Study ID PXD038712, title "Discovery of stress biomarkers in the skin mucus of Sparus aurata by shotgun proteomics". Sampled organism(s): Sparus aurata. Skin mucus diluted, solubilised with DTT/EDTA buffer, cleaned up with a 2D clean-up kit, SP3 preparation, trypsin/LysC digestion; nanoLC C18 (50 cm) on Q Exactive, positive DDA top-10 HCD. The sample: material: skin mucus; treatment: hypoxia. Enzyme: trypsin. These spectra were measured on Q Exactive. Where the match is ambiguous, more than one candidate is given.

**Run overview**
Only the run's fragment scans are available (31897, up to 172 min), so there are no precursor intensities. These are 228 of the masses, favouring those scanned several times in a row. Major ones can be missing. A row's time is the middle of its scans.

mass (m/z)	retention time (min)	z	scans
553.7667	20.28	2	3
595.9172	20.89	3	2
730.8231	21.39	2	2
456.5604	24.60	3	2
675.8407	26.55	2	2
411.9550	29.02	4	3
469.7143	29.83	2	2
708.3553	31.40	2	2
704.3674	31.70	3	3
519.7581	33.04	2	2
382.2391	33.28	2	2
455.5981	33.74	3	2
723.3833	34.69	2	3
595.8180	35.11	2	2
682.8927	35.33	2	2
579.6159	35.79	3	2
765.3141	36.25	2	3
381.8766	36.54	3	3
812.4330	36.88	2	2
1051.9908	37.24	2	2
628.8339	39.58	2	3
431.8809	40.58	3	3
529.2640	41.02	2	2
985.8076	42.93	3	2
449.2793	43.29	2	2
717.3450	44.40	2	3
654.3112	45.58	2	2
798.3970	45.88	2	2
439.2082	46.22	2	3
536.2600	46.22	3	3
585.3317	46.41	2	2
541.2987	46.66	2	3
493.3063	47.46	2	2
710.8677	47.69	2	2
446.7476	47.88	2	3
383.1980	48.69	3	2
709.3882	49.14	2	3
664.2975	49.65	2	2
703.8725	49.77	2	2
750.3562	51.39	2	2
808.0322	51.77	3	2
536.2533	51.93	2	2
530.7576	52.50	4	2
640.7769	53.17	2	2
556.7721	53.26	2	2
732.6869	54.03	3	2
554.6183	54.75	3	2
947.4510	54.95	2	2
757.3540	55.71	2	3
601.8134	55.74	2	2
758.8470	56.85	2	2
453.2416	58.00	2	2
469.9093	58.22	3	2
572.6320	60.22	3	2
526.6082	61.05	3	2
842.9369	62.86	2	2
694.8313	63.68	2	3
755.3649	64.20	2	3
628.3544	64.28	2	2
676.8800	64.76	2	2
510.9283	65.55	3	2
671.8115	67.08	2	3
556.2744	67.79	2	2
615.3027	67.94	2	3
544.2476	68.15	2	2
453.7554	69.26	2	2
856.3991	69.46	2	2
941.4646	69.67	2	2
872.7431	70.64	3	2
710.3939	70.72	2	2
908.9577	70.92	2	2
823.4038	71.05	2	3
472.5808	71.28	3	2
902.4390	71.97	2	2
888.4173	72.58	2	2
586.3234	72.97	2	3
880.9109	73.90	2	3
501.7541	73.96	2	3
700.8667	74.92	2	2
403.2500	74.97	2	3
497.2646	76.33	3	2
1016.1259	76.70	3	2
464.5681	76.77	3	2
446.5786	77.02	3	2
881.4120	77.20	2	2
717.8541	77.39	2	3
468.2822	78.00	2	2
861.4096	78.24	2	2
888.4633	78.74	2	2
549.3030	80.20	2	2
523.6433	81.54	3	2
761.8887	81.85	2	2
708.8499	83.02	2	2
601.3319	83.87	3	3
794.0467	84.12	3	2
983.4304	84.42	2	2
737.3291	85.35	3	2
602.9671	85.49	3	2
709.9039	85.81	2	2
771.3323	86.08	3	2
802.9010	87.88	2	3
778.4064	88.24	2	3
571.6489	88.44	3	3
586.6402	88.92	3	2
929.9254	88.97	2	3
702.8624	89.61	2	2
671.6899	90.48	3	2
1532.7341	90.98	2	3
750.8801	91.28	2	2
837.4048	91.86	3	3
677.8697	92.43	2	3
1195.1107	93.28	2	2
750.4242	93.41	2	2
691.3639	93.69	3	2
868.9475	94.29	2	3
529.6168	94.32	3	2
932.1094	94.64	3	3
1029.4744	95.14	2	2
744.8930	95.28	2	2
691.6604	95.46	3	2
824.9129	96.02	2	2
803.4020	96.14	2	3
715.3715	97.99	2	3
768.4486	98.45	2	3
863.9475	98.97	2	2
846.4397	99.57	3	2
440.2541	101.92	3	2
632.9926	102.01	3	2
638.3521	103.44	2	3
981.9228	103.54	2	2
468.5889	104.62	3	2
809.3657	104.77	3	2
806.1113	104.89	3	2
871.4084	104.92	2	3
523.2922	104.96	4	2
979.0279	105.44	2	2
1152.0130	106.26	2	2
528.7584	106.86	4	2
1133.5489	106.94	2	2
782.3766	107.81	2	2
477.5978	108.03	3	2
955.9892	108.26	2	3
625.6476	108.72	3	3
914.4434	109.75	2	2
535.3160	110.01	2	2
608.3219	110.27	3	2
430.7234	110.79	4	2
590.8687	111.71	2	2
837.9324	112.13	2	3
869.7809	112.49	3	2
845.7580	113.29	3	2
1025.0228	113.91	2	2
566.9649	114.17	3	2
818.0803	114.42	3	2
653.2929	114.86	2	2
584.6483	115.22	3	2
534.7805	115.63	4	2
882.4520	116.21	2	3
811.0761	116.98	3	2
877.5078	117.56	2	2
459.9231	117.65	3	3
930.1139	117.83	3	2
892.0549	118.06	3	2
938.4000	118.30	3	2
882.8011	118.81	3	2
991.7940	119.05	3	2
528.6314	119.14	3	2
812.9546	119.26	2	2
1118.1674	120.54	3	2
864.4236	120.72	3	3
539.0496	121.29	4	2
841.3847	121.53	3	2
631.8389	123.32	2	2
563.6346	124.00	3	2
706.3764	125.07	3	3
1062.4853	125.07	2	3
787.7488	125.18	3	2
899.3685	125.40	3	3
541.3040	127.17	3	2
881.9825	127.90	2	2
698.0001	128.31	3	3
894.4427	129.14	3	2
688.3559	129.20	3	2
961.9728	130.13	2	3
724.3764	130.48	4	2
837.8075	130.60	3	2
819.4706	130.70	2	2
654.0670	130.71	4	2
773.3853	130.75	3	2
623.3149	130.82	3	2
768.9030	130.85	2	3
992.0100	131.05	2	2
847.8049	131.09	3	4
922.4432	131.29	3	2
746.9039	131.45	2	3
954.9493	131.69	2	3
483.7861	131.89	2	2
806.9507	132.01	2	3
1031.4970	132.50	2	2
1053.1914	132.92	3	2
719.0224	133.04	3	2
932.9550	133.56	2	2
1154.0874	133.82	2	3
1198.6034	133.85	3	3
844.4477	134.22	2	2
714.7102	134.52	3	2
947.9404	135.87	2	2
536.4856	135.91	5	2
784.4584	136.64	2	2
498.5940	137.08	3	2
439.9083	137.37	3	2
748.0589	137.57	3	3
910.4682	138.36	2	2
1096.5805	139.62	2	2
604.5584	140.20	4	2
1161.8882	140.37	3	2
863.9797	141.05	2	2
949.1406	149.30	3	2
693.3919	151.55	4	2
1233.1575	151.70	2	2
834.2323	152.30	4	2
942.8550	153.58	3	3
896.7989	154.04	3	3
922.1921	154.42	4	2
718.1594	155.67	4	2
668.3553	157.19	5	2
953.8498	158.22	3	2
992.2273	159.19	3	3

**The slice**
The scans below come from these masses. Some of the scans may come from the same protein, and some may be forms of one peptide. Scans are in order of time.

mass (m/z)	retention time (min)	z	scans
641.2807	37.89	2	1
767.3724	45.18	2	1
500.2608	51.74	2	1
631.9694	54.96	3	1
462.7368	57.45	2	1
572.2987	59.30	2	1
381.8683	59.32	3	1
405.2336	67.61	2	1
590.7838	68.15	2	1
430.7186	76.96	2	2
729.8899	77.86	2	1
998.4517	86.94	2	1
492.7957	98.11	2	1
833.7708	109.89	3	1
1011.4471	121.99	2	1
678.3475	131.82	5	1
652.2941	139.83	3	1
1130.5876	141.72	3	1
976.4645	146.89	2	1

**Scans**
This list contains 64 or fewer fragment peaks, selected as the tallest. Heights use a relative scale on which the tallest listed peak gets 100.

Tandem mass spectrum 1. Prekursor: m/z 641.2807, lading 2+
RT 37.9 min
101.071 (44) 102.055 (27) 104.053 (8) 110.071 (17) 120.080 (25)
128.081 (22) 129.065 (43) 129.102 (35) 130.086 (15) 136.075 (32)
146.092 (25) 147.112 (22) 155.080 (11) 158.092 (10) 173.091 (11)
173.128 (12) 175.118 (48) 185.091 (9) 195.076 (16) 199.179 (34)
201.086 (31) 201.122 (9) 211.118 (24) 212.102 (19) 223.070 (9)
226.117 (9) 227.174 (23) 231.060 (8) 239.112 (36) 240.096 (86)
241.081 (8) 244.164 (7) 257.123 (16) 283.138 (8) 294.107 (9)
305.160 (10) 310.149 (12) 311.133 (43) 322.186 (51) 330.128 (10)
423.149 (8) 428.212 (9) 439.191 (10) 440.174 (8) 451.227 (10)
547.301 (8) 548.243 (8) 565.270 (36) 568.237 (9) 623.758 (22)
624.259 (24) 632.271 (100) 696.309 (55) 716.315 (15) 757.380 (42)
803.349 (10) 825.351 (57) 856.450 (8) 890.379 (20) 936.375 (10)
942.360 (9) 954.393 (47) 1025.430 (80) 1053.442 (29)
Identified fragments: 175.118 (y1), 322.186 (y2), 451.227 (y3), 565.270 (y4), 696.309 (y5), 825.351 (y6), 954.393 (y7), 1025.430 (y8), 257.123 (b2), 158.092 (y1-NH3), 305.160 (y2-NH3), 548.243 (y4-NH3), 936.375 (y7-H2O), 239.112 (b2-H2O), 240.096 (b2-NH3), 310.149 (b3-H2O), 311.133 (b3-NH3), 439.191 (b4-H2O), 440.174 (b4-NH3), 568.237 (b5-H2O), 942.360 (b8-H2O), 101.071 (a1), 632.271 (precursor-H2O++), 173.091 (int(AE-CO)), 201.086 (int(AE)), 330.128 (int(AEE)), 102.055 (imm E), 104.053 (imm M), 120.080 (imm F)
Best candidate: QQAEEMNEFR
Certainty: very strong, 99%
Alternatives: none

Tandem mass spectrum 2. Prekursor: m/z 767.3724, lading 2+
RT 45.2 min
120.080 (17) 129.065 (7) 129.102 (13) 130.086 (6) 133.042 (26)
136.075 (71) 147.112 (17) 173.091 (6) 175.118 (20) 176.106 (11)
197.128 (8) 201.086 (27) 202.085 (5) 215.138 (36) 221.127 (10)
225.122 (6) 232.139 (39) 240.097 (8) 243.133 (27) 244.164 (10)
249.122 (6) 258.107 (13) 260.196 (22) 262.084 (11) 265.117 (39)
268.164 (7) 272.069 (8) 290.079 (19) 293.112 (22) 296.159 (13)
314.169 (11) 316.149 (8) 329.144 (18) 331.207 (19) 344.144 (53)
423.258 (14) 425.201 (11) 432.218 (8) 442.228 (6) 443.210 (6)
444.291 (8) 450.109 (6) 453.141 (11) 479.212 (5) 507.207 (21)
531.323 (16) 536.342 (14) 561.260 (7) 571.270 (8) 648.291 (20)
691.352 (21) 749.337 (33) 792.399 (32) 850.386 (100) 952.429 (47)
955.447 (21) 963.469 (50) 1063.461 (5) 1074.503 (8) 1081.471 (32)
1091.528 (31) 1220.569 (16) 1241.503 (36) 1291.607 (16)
Identified fragments: 175.118 (y1), 432.218 (y3), 561.260 (y4), 648.291 (y5), 749.337 (y6), 850.386 (y7), 963.469 (y8), 1091.528 (y9), 1220.569 (y10), 1291.607 (y11), 243.133 (b2), 314.169 (b3), 443.210 (b4), 571.270 (b5), 1074.503 (y9-NH3), 225.122 (b2-H2O), 296.159 (b3-H2O), 425.201 (b4-H2O), 215.138 (a2), 329.144 (int(AEQ)), 442.228 (int(LAEQ))
Best candidate: ELAEQITTSEQER
Certainty: very strong, 99%
Alternatives: none
Probable co-eluting peptide: YEC(cam)EC(cam)TC(cam)SLVGR [z=2] - 232.139 (y2), 293.112 (b2), 331.207 (y3), 444.291 (y4), 453.141 (b3), 531.323 (y5), 691.352 (y6), 792.399 (y7), 952.429 (y8), 1081.471 (y9), 1241.503 (y10)

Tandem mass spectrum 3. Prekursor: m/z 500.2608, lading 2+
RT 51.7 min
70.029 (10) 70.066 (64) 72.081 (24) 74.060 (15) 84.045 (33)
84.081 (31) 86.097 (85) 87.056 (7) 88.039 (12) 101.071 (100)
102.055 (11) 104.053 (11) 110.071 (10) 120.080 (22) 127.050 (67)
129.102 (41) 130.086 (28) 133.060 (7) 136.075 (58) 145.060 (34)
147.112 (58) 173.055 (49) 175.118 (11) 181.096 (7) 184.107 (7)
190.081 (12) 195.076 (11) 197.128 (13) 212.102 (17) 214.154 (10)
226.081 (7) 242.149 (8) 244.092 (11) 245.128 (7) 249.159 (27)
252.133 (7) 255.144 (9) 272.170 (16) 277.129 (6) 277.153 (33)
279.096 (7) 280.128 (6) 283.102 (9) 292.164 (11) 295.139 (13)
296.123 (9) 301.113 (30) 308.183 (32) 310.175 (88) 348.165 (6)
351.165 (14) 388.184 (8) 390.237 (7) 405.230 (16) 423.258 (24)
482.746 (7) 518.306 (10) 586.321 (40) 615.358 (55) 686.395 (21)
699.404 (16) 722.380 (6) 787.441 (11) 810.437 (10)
Identified fragments: 147.112 (y1), 310.175 (y2), 423.258 (y3), 586.321 (y4), 699.404 (y5), 173.055 (b2), 301.113 (b3), 129.102 (y1-H2O), 130.086 (y1-NH3), 292.164 (y2-H2O), 810.437 (y6-NH3), 283.102 (b3-H2O), 145.060 (a2), 390.237 (int(IYI)), 84.045 (imm Q-NH3), 84.081 (imm K-NH3), 86.097 (imm L/I), 88.039 (imm D), 101.071 (imm Q), 136.075 (imm Y)
Best candidate: GDQIYIYK
Certainty: very strong, 99%
Alternatives: none
Probable co-eluting peptide: NPTAPFVPR [z=2] - 175.118 (y1), 212.102 (b2), 272.170 (y2), 518.306 (y4), 615.358 (y5), 686.395 (y6), 787.441 (y7)

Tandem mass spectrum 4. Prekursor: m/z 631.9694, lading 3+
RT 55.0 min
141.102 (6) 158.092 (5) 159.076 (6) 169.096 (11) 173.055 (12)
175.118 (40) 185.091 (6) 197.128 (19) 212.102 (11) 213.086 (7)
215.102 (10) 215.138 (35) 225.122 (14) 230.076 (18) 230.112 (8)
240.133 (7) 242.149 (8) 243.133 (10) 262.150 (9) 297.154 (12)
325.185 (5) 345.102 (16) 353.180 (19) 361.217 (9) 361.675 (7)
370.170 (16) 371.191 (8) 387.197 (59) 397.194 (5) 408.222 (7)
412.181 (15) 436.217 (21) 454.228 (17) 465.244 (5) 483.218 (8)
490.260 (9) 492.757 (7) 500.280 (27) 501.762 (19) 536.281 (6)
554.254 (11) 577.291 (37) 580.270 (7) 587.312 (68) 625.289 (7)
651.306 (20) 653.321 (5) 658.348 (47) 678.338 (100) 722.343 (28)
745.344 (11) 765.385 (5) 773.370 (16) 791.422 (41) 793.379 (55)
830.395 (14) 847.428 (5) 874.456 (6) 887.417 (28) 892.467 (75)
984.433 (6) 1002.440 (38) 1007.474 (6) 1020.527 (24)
Identified fragments: 175.118 (y1), 387.197 (y3), 500.280 (y4), 587.312 (y5), 658.348 (y6), 773.370 (y7), 830.395 (y8), 887.417 (y9), 1002.440 (y10), 169.096 (b2), 240.133 (b3), 408.222 (b5), 536.281 (b6), 651.306 (b7), 722.343 (b8), 793.379 (b9), 1007.474 (b11), 158.092 (y1-NH3), 370.170 (y3-NH3), 984.433 (y10-H2O), 141.102 (a2), 765.385 (a9), 159.076 (int(AS)), 173.055 (int(DG)), 185.091 (int(PD-CO)), 213.086 (int(PD)), 215.102 (int(VD)), 230.076 (int(DGG)), 242.149 (int(AAV)), 297.154 (int(PAQ)), 345.102 (int(DGGD)), 412.181 (int(PAQD)), 465.244 (int(PAPAQ)), 483.218 (int(PAQDA)), 554.254 (int(PAQDAA)), 580.270 (int(PAPAQD))
Best candidate: APAPAQDAAVDGGDASLPDR
Certainty: very strong, 99%
Alternatives: none

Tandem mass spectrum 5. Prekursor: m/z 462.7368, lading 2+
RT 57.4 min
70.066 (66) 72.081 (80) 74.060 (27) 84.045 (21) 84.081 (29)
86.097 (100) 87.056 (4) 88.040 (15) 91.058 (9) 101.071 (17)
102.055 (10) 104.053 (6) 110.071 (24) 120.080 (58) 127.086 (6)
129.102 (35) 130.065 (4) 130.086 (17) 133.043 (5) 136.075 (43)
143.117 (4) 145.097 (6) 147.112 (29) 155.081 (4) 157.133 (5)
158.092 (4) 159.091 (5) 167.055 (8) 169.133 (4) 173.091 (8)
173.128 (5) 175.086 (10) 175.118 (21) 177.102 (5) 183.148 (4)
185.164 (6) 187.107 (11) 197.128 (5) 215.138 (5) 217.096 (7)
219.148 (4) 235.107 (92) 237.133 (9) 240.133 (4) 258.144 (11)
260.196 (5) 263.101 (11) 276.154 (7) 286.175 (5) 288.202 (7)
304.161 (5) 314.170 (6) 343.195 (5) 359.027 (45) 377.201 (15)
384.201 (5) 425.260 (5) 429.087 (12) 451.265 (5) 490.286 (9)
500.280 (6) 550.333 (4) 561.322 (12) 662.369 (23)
Identified fragments: 147.112 (y1), 276.154 (y2), 377.201 (y3), 490.286 (y4), 561.322 (y5), 662.369 (y6), 263.101 (b2), 129.102 (y1-H2O), 130.086 (y1-NH3), 258.144 (y2-H2O), 237.133 (y4-NH3++), 88.040 (a1), 235.107 (a2), 286.175 (int(TAL)), 74.060 (imm T), 84.045 (imm E-H2O), 84.081 (imm K-NH3), 86.097 (imm L/I), 102.055 (imm E), 120.080 (imm F)
Best candidate: DFTALTEK
Certainty: very strong, 99%
Alternatives: none

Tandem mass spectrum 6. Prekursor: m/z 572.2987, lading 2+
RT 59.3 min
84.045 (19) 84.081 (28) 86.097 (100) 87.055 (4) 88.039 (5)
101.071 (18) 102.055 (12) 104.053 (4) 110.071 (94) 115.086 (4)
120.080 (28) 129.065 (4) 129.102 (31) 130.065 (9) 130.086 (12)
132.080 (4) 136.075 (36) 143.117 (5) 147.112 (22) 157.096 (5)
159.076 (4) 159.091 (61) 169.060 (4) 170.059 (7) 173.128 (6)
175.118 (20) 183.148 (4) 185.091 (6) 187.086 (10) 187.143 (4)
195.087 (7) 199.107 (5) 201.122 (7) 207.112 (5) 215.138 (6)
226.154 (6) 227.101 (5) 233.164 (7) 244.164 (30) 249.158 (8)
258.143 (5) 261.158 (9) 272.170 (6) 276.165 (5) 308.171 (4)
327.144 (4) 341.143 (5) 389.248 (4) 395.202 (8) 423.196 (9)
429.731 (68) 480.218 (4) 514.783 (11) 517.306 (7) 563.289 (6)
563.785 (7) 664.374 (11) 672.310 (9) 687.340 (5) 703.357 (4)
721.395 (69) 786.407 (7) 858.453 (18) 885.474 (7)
Identified fragments: 175.118 (y1), 276.165 (y2), 389.248 (y3), 517.306 (y4), 664.374 (y5), 721.395 (y6), 858.453 (y7), 429.731 (y7++), 514.783 (y9++), 423.196 (b4), 480.218 (b5), 88.039 (a1), 258.143 (a3), 395.202 (a4), 563.289 (precursor-H2O++), 563.785 (precursor-NH3++), 187.143 (int(IT-CO)), 195.087 (int(HG)), 215.138 (int(IT)), 308.171 (int(GLH)), 84.045 (imm Q-NH3), 86.097 (imm L/I), 101.071 (imm Q), 110.071 (imm H), 120.080 (imm F)
Best candidate: DGLHGFQITR
Certainty: very strong, 99%
Alternatives: none

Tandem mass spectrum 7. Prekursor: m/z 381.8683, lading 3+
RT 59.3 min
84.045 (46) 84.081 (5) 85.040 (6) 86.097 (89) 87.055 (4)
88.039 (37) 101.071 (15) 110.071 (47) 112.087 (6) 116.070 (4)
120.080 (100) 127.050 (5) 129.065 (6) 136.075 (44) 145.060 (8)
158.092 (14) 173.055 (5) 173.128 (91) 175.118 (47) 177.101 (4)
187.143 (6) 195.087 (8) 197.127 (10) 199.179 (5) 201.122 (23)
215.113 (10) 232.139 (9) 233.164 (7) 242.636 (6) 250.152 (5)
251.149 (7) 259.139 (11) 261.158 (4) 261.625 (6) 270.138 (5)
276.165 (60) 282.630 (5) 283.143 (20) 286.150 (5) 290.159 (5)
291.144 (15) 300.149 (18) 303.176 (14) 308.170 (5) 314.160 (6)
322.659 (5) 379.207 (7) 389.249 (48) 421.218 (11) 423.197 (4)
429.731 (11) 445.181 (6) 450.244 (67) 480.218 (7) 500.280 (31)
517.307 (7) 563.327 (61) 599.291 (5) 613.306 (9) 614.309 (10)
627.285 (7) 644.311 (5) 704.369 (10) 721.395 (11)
Same neutral mass as scan 6, in a different charge state and at about the same time. The peaks in common include scan 6's b4, b5, y1, y2, y3, y4, y6 and y7++.
Identified fragments: 175.118 (y1), 276.165 (y2), 389.249 (y3), 517.307 (y4), 721.395 (y6), 429.731 (y7++), 173.055 (b2), 423.197 (b4), 480.218 (b5), 627.285 (b6), 158.092 (y1-NH3), 259.139 (y2-NH3), 500.280 (y4-NH3), 250.152 (y4-H2O++), 704.369 (y6-NH3), 421.218 (y7-NH3++), 88.039 (a1), 145.060 (a2), 599.291 (a6), 195.087 (int(HG)), 251.149 (int(LH)), 308.170 (int(GLH)), 84.045 (imm Q-NH3), 86.097 (imm L/I), 101.071 (imm Q), 110.071 (imm H), 112.087 (imm R-NH3), 120.080 (imm F)
Best candidate: DGLHGFQITR
Certainty: very strong, 99%
Alternatives: none

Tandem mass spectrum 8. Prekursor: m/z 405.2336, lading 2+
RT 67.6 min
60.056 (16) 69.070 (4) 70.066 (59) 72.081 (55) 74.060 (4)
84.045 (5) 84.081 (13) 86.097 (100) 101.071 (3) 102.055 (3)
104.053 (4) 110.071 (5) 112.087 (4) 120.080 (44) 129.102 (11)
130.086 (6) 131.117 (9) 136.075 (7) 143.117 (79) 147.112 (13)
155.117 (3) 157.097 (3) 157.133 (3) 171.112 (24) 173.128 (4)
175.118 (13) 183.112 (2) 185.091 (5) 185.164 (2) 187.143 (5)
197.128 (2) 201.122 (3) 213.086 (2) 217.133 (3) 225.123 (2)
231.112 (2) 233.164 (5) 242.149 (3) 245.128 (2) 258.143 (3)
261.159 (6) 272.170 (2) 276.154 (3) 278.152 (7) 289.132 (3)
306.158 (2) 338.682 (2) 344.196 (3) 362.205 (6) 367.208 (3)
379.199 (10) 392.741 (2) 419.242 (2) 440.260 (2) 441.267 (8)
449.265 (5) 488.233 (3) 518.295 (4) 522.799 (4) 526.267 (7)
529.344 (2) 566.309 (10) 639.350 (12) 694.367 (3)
Identified fragments: 147.112 (y1), 278.152 (y2), 379.199 (y3), 526.267 (y4), 639.350 (y5), 171.112 (b2), 129.102 (y1-H2O), 130.086 (y1-NH3), 143.117 (a2), 233.164 (int(LF-CO)), 261.159 (int(LF)), 344.196 (int(LFT-H2O)), 362.205 (int(LFT)), 72.081 (imm V), 74.060 (imm T), 84.081 (imm K-NH3), 86.097 (imm L/I), 104.053 (imm M), 120.080 (imm F)
Best candidate: AVLFTMK
Certainty: very strong, 98%
Alternatives: none

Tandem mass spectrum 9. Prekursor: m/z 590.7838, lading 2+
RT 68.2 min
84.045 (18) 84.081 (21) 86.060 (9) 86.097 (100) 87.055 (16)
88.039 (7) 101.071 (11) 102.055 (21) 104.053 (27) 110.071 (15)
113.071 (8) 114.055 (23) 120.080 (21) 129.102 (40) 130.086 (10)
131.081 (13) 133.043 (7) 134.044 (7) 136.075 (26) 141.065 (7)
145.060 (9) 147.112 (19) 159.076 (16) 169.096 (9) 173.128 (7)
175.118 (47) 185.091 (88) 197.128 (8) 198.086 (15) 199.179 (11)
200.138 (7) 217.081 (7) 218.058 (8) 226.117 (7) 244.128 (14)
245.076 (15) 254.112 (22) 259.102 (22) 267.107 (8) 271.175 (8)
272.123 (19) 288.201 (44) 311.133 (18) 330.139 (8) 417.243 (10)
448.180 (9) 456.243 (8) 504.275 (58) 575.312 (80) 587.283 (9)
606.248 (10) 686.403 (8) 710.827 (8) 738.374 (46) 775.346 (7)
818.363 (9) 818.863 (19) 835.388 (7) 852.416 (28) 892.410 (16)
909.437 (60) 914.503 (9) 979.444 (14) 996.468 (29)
Identified fragments: 175.118 (y1), 288.201 (y2), 417.243 (y3), 504.275 (y4), 575.312 (y5), 738.374 (y6), 852.416 (y7), 909.437 (y8), 996.468 (y9), 114.055 (b1), 185.091 (b2), 272.123 (b3), 606.248 (b6), 271.175 (y2-NH3), 835.388 (y7-NH3), 892.410 (y8-NH3), 979.444 (y9-NH3), 254.112 (b3-H2O), 311.133 (b4-H2O), 86.060 (a1), 244.128 (a3), 131.081 (int(AS-CO)), 141.065 (int(AS-H2O)), 145.060 (int(SG)), 159.076 (int(AS)), 217.081 (int(SE)), 259.102 (int(SGN)), 330.139 (int(ASGN)), 84.045 (imm E-H2O), 86.097 (imm L/I), 87.055 (imm N), 102.055 (imm E), 136.075 (imm Y)
Best candidate: (ac)-AASGNYASELR
Certainty: very strong, 99%
Alternatives: none

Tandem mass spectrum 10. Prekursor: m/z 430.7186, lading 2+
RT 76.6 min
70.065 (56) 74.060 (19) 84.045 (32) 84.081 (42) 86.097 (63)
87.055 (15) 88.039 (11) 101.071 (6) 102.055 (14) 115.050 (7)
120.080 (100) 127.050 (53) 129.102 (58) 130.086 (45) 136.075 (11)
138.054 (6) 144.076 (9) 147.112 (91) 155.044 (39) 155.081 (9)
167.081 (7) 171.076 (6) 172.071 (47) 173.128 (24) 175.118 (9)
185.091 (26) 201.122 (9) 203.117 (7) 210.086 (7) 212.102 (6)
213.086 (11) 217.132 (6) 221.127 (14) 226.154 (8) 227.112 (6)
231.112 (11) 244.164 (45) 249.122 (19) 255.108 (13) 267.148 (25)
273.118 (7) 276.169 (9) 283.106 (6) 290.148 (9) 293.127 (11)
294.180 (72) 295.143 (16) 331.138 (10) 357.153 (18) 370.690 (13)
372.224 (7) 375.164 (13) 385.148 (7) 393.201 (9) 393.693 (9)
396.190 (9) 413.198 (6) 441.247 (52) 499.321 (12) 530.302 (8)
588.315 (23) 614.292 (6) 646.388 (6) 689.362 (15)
Identified fragments: 147.112 (y1), 294.180 (y2), 441.247 (y3), 588.315 (y4), 689.362 (y5), 172.071 (b2), 273.118 (b3), 129.102 (y1-H2O), 130.086 (y1-NH3), 276.169 (y2-H2O), 393.201 (y6-H2O++), 393.693 (y6-NH3++), 155.044 (b2-NH3), 255.108 (b3-H2O), 144.076 (a2), 396.190 (int(TFF)), 74.060 (imm T), 84.081 (imm K-NH3), 87.055 (imm N), 120.080 (imm F)
Best candidate: GNTFFFK
Certainty: very strong, 99%
Alternatives: none

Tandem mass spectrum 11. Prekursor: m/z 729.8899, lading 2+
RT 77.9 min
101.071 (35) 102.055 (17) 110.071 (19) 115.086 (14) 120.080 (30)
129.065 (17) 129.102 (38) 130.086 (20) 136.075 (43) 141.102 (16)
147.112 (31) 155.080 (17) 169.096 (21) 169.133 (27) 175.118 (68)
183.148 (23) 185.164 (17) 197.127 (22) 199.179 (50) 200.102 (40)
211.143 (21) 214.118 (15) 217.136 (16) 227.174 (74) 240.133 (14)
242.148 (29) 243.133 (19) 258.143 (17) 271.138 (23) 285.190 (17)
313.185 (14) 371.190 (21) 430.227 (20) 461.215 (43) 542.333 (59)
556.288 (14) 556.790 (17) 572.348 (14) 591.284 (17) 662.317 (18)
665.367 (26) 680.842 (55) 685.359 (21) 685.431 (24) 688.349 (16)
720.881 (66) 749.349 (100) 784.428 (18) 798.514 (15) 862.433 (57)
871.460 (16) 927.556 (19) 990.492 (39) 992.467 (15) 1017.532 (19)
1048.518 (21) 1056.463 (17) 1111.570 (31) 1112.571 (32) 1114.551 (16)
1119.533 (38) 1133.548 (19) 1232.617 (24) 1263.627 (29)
Identified fragments: 175.118 (y1), 572.348 (y5), 685.431 (y6), 798.514 (y7), 927.556 (y8), 542.333 (y9++), 665.367 (y11++), 1114.551 (b9), 102.055 (a1), 720.881 (precursor-H2O++)
Best candidate: EMDREILINVAR
Certainty: very strong, 99%
Alternatives: none

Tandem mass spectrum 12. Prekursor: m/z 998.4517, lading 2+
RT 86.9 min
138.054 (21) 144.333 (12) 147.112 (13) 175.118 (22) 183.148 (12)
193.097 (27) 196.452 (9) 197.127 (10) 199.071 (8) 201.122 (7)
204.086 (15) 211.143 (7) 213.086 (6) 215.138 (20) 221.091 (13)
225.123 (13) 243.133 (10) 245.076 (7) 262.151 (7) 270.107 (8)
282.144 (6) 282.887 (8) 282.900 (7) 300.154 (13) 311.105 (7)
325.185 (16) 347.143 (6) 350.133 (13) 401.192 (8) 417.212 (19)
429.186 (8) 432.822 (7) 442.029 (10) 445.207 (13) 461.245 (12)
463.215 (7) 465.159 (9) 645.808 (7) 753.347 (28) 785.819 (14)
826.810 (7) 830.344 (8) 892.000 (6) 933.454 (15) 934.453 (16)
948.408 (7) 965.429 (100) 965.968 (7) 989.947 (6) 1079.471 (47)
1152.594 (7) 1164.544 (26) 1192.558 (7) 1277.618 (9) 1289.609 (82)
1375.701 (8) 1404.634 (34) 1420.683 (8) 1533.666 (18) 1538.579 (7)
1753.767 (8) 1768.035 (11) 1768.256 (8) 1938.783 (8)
Identified fragments: 175.118 (y1), 461.245 (y4), 753.347 (y6), 965.429 (y8), 1079.471 (y9), 1192.558 (y10), 1289.609 (y11), 1404.634 (y12), 1533.666 (y13), 1753.767 (y15), 243.133 (b2), 300.154 (b3), 463.215 (b4), 948.408 (y8-NH3), 225.123 (b2-H2O), 282.144 (b3-H2O), 445.207 (b4-H2O), 215.138 (a2), 183.148 (int(PI-CO)), 193.097 (int(GY-CO)), 211.143 (int(PI)), 213.086 (int(DP)), 221.091 (int(GY)), 245.076 (int(ED)), 325.185 (int(PIN)), 350.133 (int(GYE)), 465.159 (int(GYED))
Best candidate: EIGYEDPINPDYEATNR
Certainty: very strong, 99%
Alternatives: none

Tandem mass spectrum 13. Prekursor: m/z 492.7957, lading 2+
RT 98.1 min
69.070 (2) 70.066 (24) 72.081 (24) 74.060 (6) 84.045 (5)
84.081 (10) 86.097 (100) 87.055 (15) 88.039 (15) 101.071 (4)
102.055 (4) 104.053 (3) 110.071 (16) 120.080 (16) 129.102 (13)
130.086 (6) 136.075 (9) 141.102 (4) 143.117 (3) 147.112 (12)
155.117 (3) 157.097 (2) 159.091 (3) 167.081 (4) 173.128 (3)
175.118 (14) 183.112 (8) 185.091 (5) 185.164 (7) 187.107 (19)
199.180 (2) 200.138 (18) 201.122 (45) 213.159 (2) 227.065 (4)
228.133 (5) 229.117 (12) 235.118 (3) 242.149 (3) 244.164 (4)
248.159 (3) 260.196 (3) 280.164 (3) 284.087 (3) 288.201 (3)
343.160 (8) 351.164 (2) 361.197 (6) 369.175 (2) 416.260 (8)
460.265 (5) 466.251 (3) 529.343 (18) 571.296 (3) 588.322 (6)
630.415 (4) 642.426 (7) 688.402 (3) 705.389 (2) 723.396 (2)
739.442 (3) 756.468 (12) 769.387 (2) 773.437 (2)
Identified fragments: 175.118 (y1), 288.201 (y2), 416.260 (y3), 529.343 (y4), 642.426 (y5), 756.468 (y6), 229.117 (b2), 343.160 (b3), 739.442 (y6-NH3), 88.039 (a1), 201.122 (a2), 200.138 (int(LN-CO)), 228.133 (int(LN)), 242.149 (int(IQ)), 84.045 (imm Q-NH3), 86.097 (imm L/I), 87.055 (imm N), 101.071 (imm Q)
Best candidate: DLNIIQIR
Certainty: very strong, 99%
Alternatives: none

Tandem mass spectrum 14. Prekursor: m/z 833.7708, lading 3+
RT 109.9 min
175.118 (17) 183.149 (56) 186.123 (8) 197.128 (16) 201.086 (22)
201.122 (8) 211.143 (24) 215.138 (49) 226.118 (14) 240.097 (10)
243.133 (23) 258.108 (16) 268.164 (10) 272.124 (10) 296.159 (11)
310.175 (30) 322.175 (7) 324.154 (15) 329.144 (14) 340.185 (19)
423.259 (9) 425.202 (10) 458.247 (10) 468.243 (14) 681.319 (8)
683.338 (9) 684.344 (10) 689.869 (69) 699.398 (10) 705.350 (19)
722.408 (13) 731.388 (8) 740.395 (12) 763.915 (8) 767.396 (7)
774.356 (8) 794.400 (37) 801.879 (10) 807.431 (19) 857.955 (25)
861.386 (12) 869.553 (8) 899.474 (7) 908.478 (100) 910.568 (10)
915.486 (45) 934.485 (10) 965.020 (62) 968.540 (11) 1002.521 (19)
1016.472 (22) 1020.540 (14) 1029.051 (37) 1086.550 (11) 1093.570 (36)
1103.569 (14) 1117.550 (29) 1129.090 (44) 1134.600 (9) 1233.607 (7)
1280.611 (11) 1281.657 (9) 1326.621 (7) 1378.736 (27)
Identified fragments: 175.118 (y1), 869.553 (y7), 699.398 (y11++), 763.915 (y12++), 807.431 (y13++), 857.955 (y14++), 908.478 (y15++), 965.020 (y16++), 1029.051 (y17++), 1093.570 (y18++), 1129.090 (y19++), 243.133 (b2), 899.474 (y15-H2O++), 1020.540 (y17-NH3++), 296.159 (b3-H2O), 425.202 (b4-H2O), 767.396 (b7-H2O), 215.138 (a2), 329.144 (int(AEQ))
Best candidate: ELAEQITTSEQERDLNIIQIR
Certainty: very strong, 99%
Alternatives: none

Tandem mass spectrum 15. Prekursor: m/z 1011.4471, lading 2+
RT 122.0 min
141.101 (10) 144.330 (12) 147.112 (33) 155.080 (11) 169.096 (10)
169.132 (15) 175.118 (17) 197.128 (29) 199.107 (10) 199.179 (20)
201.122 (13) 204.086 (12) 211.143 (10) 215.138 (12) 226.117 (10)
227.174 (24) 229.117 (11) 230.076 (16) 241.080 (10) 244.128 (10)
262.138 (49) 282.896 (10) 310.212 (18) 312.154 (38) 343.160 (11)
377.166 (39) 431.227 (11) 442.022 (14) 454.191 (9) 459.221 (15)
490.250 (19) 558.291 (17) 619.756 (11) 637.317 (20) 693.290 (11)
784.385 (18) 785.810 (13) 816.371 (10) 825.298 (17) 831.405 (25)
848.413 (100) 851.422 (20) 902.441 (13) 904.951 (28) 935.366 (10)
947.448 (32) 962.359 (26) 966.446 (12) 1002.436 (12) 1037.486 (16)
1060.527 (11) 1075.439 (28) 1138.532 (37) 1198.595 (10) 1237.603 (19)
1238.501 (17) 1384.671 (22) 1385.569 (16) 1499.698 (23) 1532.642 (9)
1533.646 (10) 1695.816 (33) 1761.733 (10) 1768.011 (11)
Identified fragments: 147.112 (y1), 262.138 (y2), 377.166 (y3), 490.250 (y4), 637.317 (y5), 784.385 (y6), 947.448 (y7), 1060.527 (y8), 230.076 (b2), 343.160 (b3), 825.298 (b7), 962.359 (b8), 1075.439 (b9), 1238.501 (b10), 619.756 (b10++), 1385.569 (b11), 693.290 (b11++), 1532.642 (b12), 244.128 (y2-H2O), 1002.436 (precursor-H2O++), 1533.646 (b12 iso1)
Best candidate: DNLDDHDHIYFFLDDK
Certainty: very strong, 99%
Alternatives: none
Probable co-eluting peptide: ITLPVDFVTADKFDENAK [z=2] - 215.138 (b2), 851.422 (y7), 966.446 (y8), 1037.486 (y9), 1138.532 (y10), 1237.603 (y11), 1384.671 (y12), 1499.698 (y13), 1695.816 (y15)

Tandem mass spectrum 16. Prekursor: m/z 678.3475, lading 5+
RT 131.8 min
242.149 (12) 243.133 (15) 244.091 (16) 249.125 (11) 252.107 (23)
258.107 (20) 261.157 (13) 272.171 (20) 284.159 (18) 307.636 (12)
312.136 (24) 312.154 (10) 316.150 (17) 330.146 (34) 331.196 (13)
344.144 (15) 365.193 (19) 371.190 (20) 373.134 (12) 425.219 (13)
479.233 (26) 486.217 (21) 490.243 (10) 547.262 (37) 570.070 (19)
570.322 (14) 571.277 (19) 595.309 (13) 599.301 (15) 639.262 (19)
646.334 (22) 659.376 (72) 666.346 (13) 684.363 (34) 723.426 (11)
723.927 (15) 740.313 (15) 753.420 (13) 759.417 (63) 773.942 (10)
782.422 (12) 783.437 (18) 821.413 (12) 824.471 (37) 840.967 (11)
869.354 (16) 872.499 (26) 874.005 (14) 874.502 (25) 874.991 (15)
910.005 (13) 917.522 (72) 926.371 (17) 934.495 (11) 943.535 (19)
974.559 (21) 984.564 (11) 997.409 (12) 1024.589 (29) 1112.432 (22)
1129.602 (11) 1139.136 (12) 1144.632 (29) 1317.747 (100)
Identified fragments: 571.277 (y5), 684.363 (y6), 783.437 (y7), 1317.747 (y12), 659.376 (y12++), 723.426 (y13++), 773.942 (y14++), 824.471 (y15++), 874.005 (y16++), 917.522 (y17++), 1024.589 (y19++), 759.417 (y21+++), 252.107 (b3), 365.193 (b4), 479.233 (b5), 639.262 (b6), 740.313 (b7), 869.354 (b8), 926.371 (b9), 997.409 (b10), 1112.432 (b11), 316.150 (y3-NH3), 666.346 (y6-H2O), 244.091 (int(GAD)), 258.107 (int(EGA)), 312.136 (int(PMT-H2O)), 330.146 (int(PMT)), 331.196 (int(TTK)), 373.134 (int(EGAD)), 723.927 (y13++ iso1), 874.502 (y16++ iso1)
Best candidate: GGHLNC(cam)TEGADPMTISVTTKPPLNLVLHTGEK
Certainty: very strong, 99%
Alternatives: none

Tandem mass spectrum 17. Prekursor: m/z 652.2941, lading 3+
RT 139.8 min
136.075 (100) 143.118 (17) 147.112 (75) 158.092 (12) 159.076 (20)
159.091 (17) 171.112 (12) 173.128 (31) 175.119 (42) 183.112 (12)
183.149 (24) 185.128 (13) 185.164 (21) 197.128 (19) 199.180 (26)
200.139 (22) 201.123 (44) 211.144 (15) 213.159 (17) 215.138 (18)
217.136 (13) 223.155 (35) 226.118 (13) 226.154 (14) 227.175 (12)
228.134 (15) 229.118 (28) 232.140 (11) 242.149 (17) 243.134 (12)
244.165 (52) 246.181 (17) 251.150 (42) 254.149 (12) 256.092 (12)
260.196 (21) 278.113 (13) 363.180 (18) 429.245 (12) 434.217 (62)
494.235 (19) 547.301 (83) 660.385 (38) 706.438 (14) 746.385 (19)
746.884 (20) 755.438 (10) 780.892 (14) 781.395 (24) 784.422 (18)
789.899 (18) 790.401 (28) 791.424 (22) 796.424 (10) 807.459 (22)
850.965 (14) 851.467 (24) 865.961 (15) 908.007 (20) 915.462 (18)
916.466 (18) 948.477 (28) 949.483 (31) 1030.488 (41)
Identified fragments: 175.119 (y1), 232.140 (y2), 363.180 (y3), 434.217 (y4), 547.301 (y5), 660.385 (y6), 791.424 (y7), 158.092 (y1-NH3), 256.092 (b3-H2O), 136.075 (imm Y)
Best candidate: GSEYYNYESAMILAMGR
Certainty: very strong, 99%
Alternatives: none

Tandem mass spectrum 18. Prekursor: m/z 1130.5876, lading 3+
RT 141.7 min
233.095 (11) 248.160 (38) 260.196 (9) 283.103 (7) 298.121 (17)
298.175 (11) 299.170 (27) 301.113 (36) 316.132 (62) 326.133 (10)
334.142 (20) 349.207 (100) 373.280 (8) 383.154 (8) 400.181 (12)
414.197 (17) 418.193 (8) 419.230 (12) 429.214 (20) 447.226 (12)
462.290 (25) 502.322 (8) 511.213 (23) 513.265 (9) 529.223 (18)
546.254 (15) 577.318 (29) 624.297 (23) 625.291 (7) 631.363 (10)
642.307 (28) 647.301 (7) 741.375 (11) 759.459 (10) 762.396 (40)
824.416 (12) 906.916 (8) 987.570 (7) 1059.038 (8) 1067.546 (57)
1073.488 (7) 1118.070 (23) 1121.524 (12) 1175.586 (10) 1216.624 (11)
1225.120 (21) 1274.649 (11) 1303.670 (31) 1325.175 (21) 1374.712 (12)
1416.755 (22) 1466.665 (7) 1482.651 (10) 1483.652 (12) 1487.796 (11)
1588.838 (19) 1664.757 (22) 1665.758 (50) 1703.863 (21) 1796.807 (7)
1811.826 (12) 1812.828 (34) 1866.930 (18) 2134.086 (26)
Identified fragments: 260.196 (y2), 373.280 (y3), 502.322 (y4), 631.363 (y5), 759.459 (y6), 987.570 (y8), 1303.670 (y11), 1416.755 (y12), 1487.796 (y13), 1588.838 (y14), 1703.863 (y15), 1866.930 (y16), 2134.086 (y19), 1067.546 (y19++), 1118.070 (y20++), 1175.586 (y21++), 1225.120 (y22++), 1274.649 (y23++), 1325.175 (y24++), 1374.712 (y25++), 529.223 (b5), 642.307 (b6), 741.375 (b7), 1059.038 (y19-NH3++), 326.133 (b3-H2O), 383.154 (b4-H2O), 511.213 (b5-H2O), 624.297 (b6-H2O), 824.416 (b8-H2O), 299.170 (int(GQL)), 301.113 (int(DGQ)), 400.181 (int(VDGQ)), 414.197 (int(DGQL)), 546.254 (int(PGLYD)), 647.301 (int(PGLYDT))
Best candidate: EVDGQLVTVVDTPGLYDTALSNDEVKEELLK
Certainty: strong, 90%
Alternatives: none

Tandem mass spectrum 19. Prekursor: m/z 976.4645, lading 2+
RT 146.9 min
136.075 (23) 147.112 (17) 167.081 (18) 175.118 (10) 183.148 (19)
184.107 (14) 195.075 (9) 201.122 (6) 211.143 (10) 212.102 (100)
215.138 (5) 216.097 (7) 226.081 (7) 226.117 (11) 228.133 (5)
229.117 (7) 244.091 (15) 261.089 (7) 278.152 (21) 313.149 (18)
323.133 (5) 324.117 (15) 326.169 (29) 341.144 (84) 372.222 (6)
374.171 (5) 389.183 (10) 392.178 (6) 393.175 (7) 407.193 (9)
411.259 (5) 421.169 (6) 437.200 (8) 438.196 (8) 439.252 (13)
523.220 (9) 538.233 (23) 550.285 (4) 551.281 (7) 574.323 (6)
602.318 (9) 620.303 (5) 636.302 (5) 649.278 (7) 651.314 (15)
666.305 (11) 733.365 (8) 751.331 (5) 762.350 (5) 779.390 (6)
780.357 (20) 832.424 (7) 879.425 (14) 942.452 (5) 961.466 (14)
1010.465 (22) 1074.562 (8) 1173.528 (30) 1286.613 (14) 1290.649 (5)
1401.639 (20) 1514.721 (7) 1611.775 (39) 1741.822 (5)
Identified fragments: 147.112 (y1), 278.152 (y2), 407.193 (y3), 538.233 (y4), 651.314 (y5), 780.357 (y6), 879.425 (y7), 1010.465 (y8), 1173.528 (y9), 1286.613 (y10), 1401.639 (y11), 1514.721 (y12), 1611.775 (y13), 212.102 (b2), 341.144 (b3), 438.196 (b4), 551.281 (b5), 666.305 (b6), 779.390 (b7), 942.452 (b8), 389.183 (y3-H2O), 762.350 (y6-H2O), 195.075 (b2-NH3), 323.133 (b3-H2O), 324.117 (b3-NH3), 421.169 (b4-NH3), 649.278 (b6-NH3), 184.107 (a2), 313.149 (a3), 183.148 (int(PI-CO)), 201.122 (int(ID-CO)), 211.143 (int(PI)), 216.097 (int(NE-CO)), 226.081 (int(NE-H2O)), 229.117 (int(ID)), 244.091 (int(NE)), 261.089 (int(ME)), 326.169 (int(PID)), 374.171 (int(EIM)), 392.178 (int(DLY)), 439.252 (int(PIDL)), 523.220 (int(DLYM)), 602.318 (int(PIDLY)), 136.075 (imm Y)
Best candidate: PNEPIDLYMVEIMEMK
Certainty: very strong, 99%
Alternatives: none

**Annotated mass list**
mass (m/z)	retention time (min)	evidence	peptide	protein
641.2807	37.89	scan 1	QQAEEMNEFR	Uncharacterized LOC115582431 (A0A671USS1)
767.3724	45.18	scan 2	ELAEQITTSEQER	Uncharacterized LOC115582431 (A0A671USS1)
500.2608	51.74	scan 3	GDQIYIYK	hpxb
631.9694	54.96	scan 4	APAPAQDAAVDGGDASLPDR	hpxb
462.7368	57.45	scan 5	DFTALTEK	Uncharacterized LOC115582431 (A0A671USS1)
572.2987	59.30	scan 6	DGLHGFQITR	hpxb
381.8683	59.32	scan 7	DGLHGFQITR	hpxb
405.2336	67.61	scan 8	AVLFTMK	C-C motif chemokine (A0A671WZE2)
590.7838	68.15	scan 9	(ac)-AASGNYASELR	Uncharacterized LOC115582431 (A0A671USS1)
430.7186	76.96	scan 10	GNTFFFK	hpxb
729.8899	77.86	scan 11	EMDREILINVAR	CCT6B
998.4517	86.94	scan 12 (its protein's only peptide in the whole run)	EIGYEDPINPDYEATNR	prodha (rests on one peptide)
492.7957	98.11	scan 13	DLNIIQIR	Uncharacterized LOC115582431 (A0A671USS1)
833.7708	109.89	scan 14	ELAEQITTSEQERDLNIIQIR	Uncharacterized LOC115582431 (A0A671USS1)
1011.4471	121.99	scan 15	DNLDDHDHIYFFLDDK	hpxb
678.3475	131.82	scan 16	GGHLNC(cam)TEGADPMTISVTTKPPLNLVLHTGEK	Uncharacterized LOC115582431 (A0A671USS1)
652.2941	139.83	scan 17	GSEYYNYESAMILAMGR	hpxb
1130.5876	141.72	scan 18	EVDGQLVTVVDTPGLYDTALSNDEVKEELLK	Uncharacterized LOC115582431 (A0A671USS1)
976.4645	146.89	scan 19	PNEPIDLYMVEIMEMK	CCT6B

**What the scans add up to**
- Scans 1, 2, 5, 9, 13, 14, 16 and 18: 8 peptides of Uncharacterized LOC115582431 (LOC115582431, A0A671USS1). These scans cover residues 2-12, 180-211, 296-326, 488-508, 621-630 and 636-643 of its 734 residues.
- Scans 3, 4, 6, 7, 10, 15 and 17: 6 peptides of Hemopexin (hpxb, A0A671UBA2). These scans cover residues 20-39, 54-60, 101-116, 278-287, 311-318 and 402-418 of its 435 residues.
- Scans 11 and 19: 2 peptides of Chaperonin containing TCP1, subunit 6A (zeta 1) (CCT6B, A0A671X5C7). These scans cover residues 155-166 and 195-210 of its 544 residues.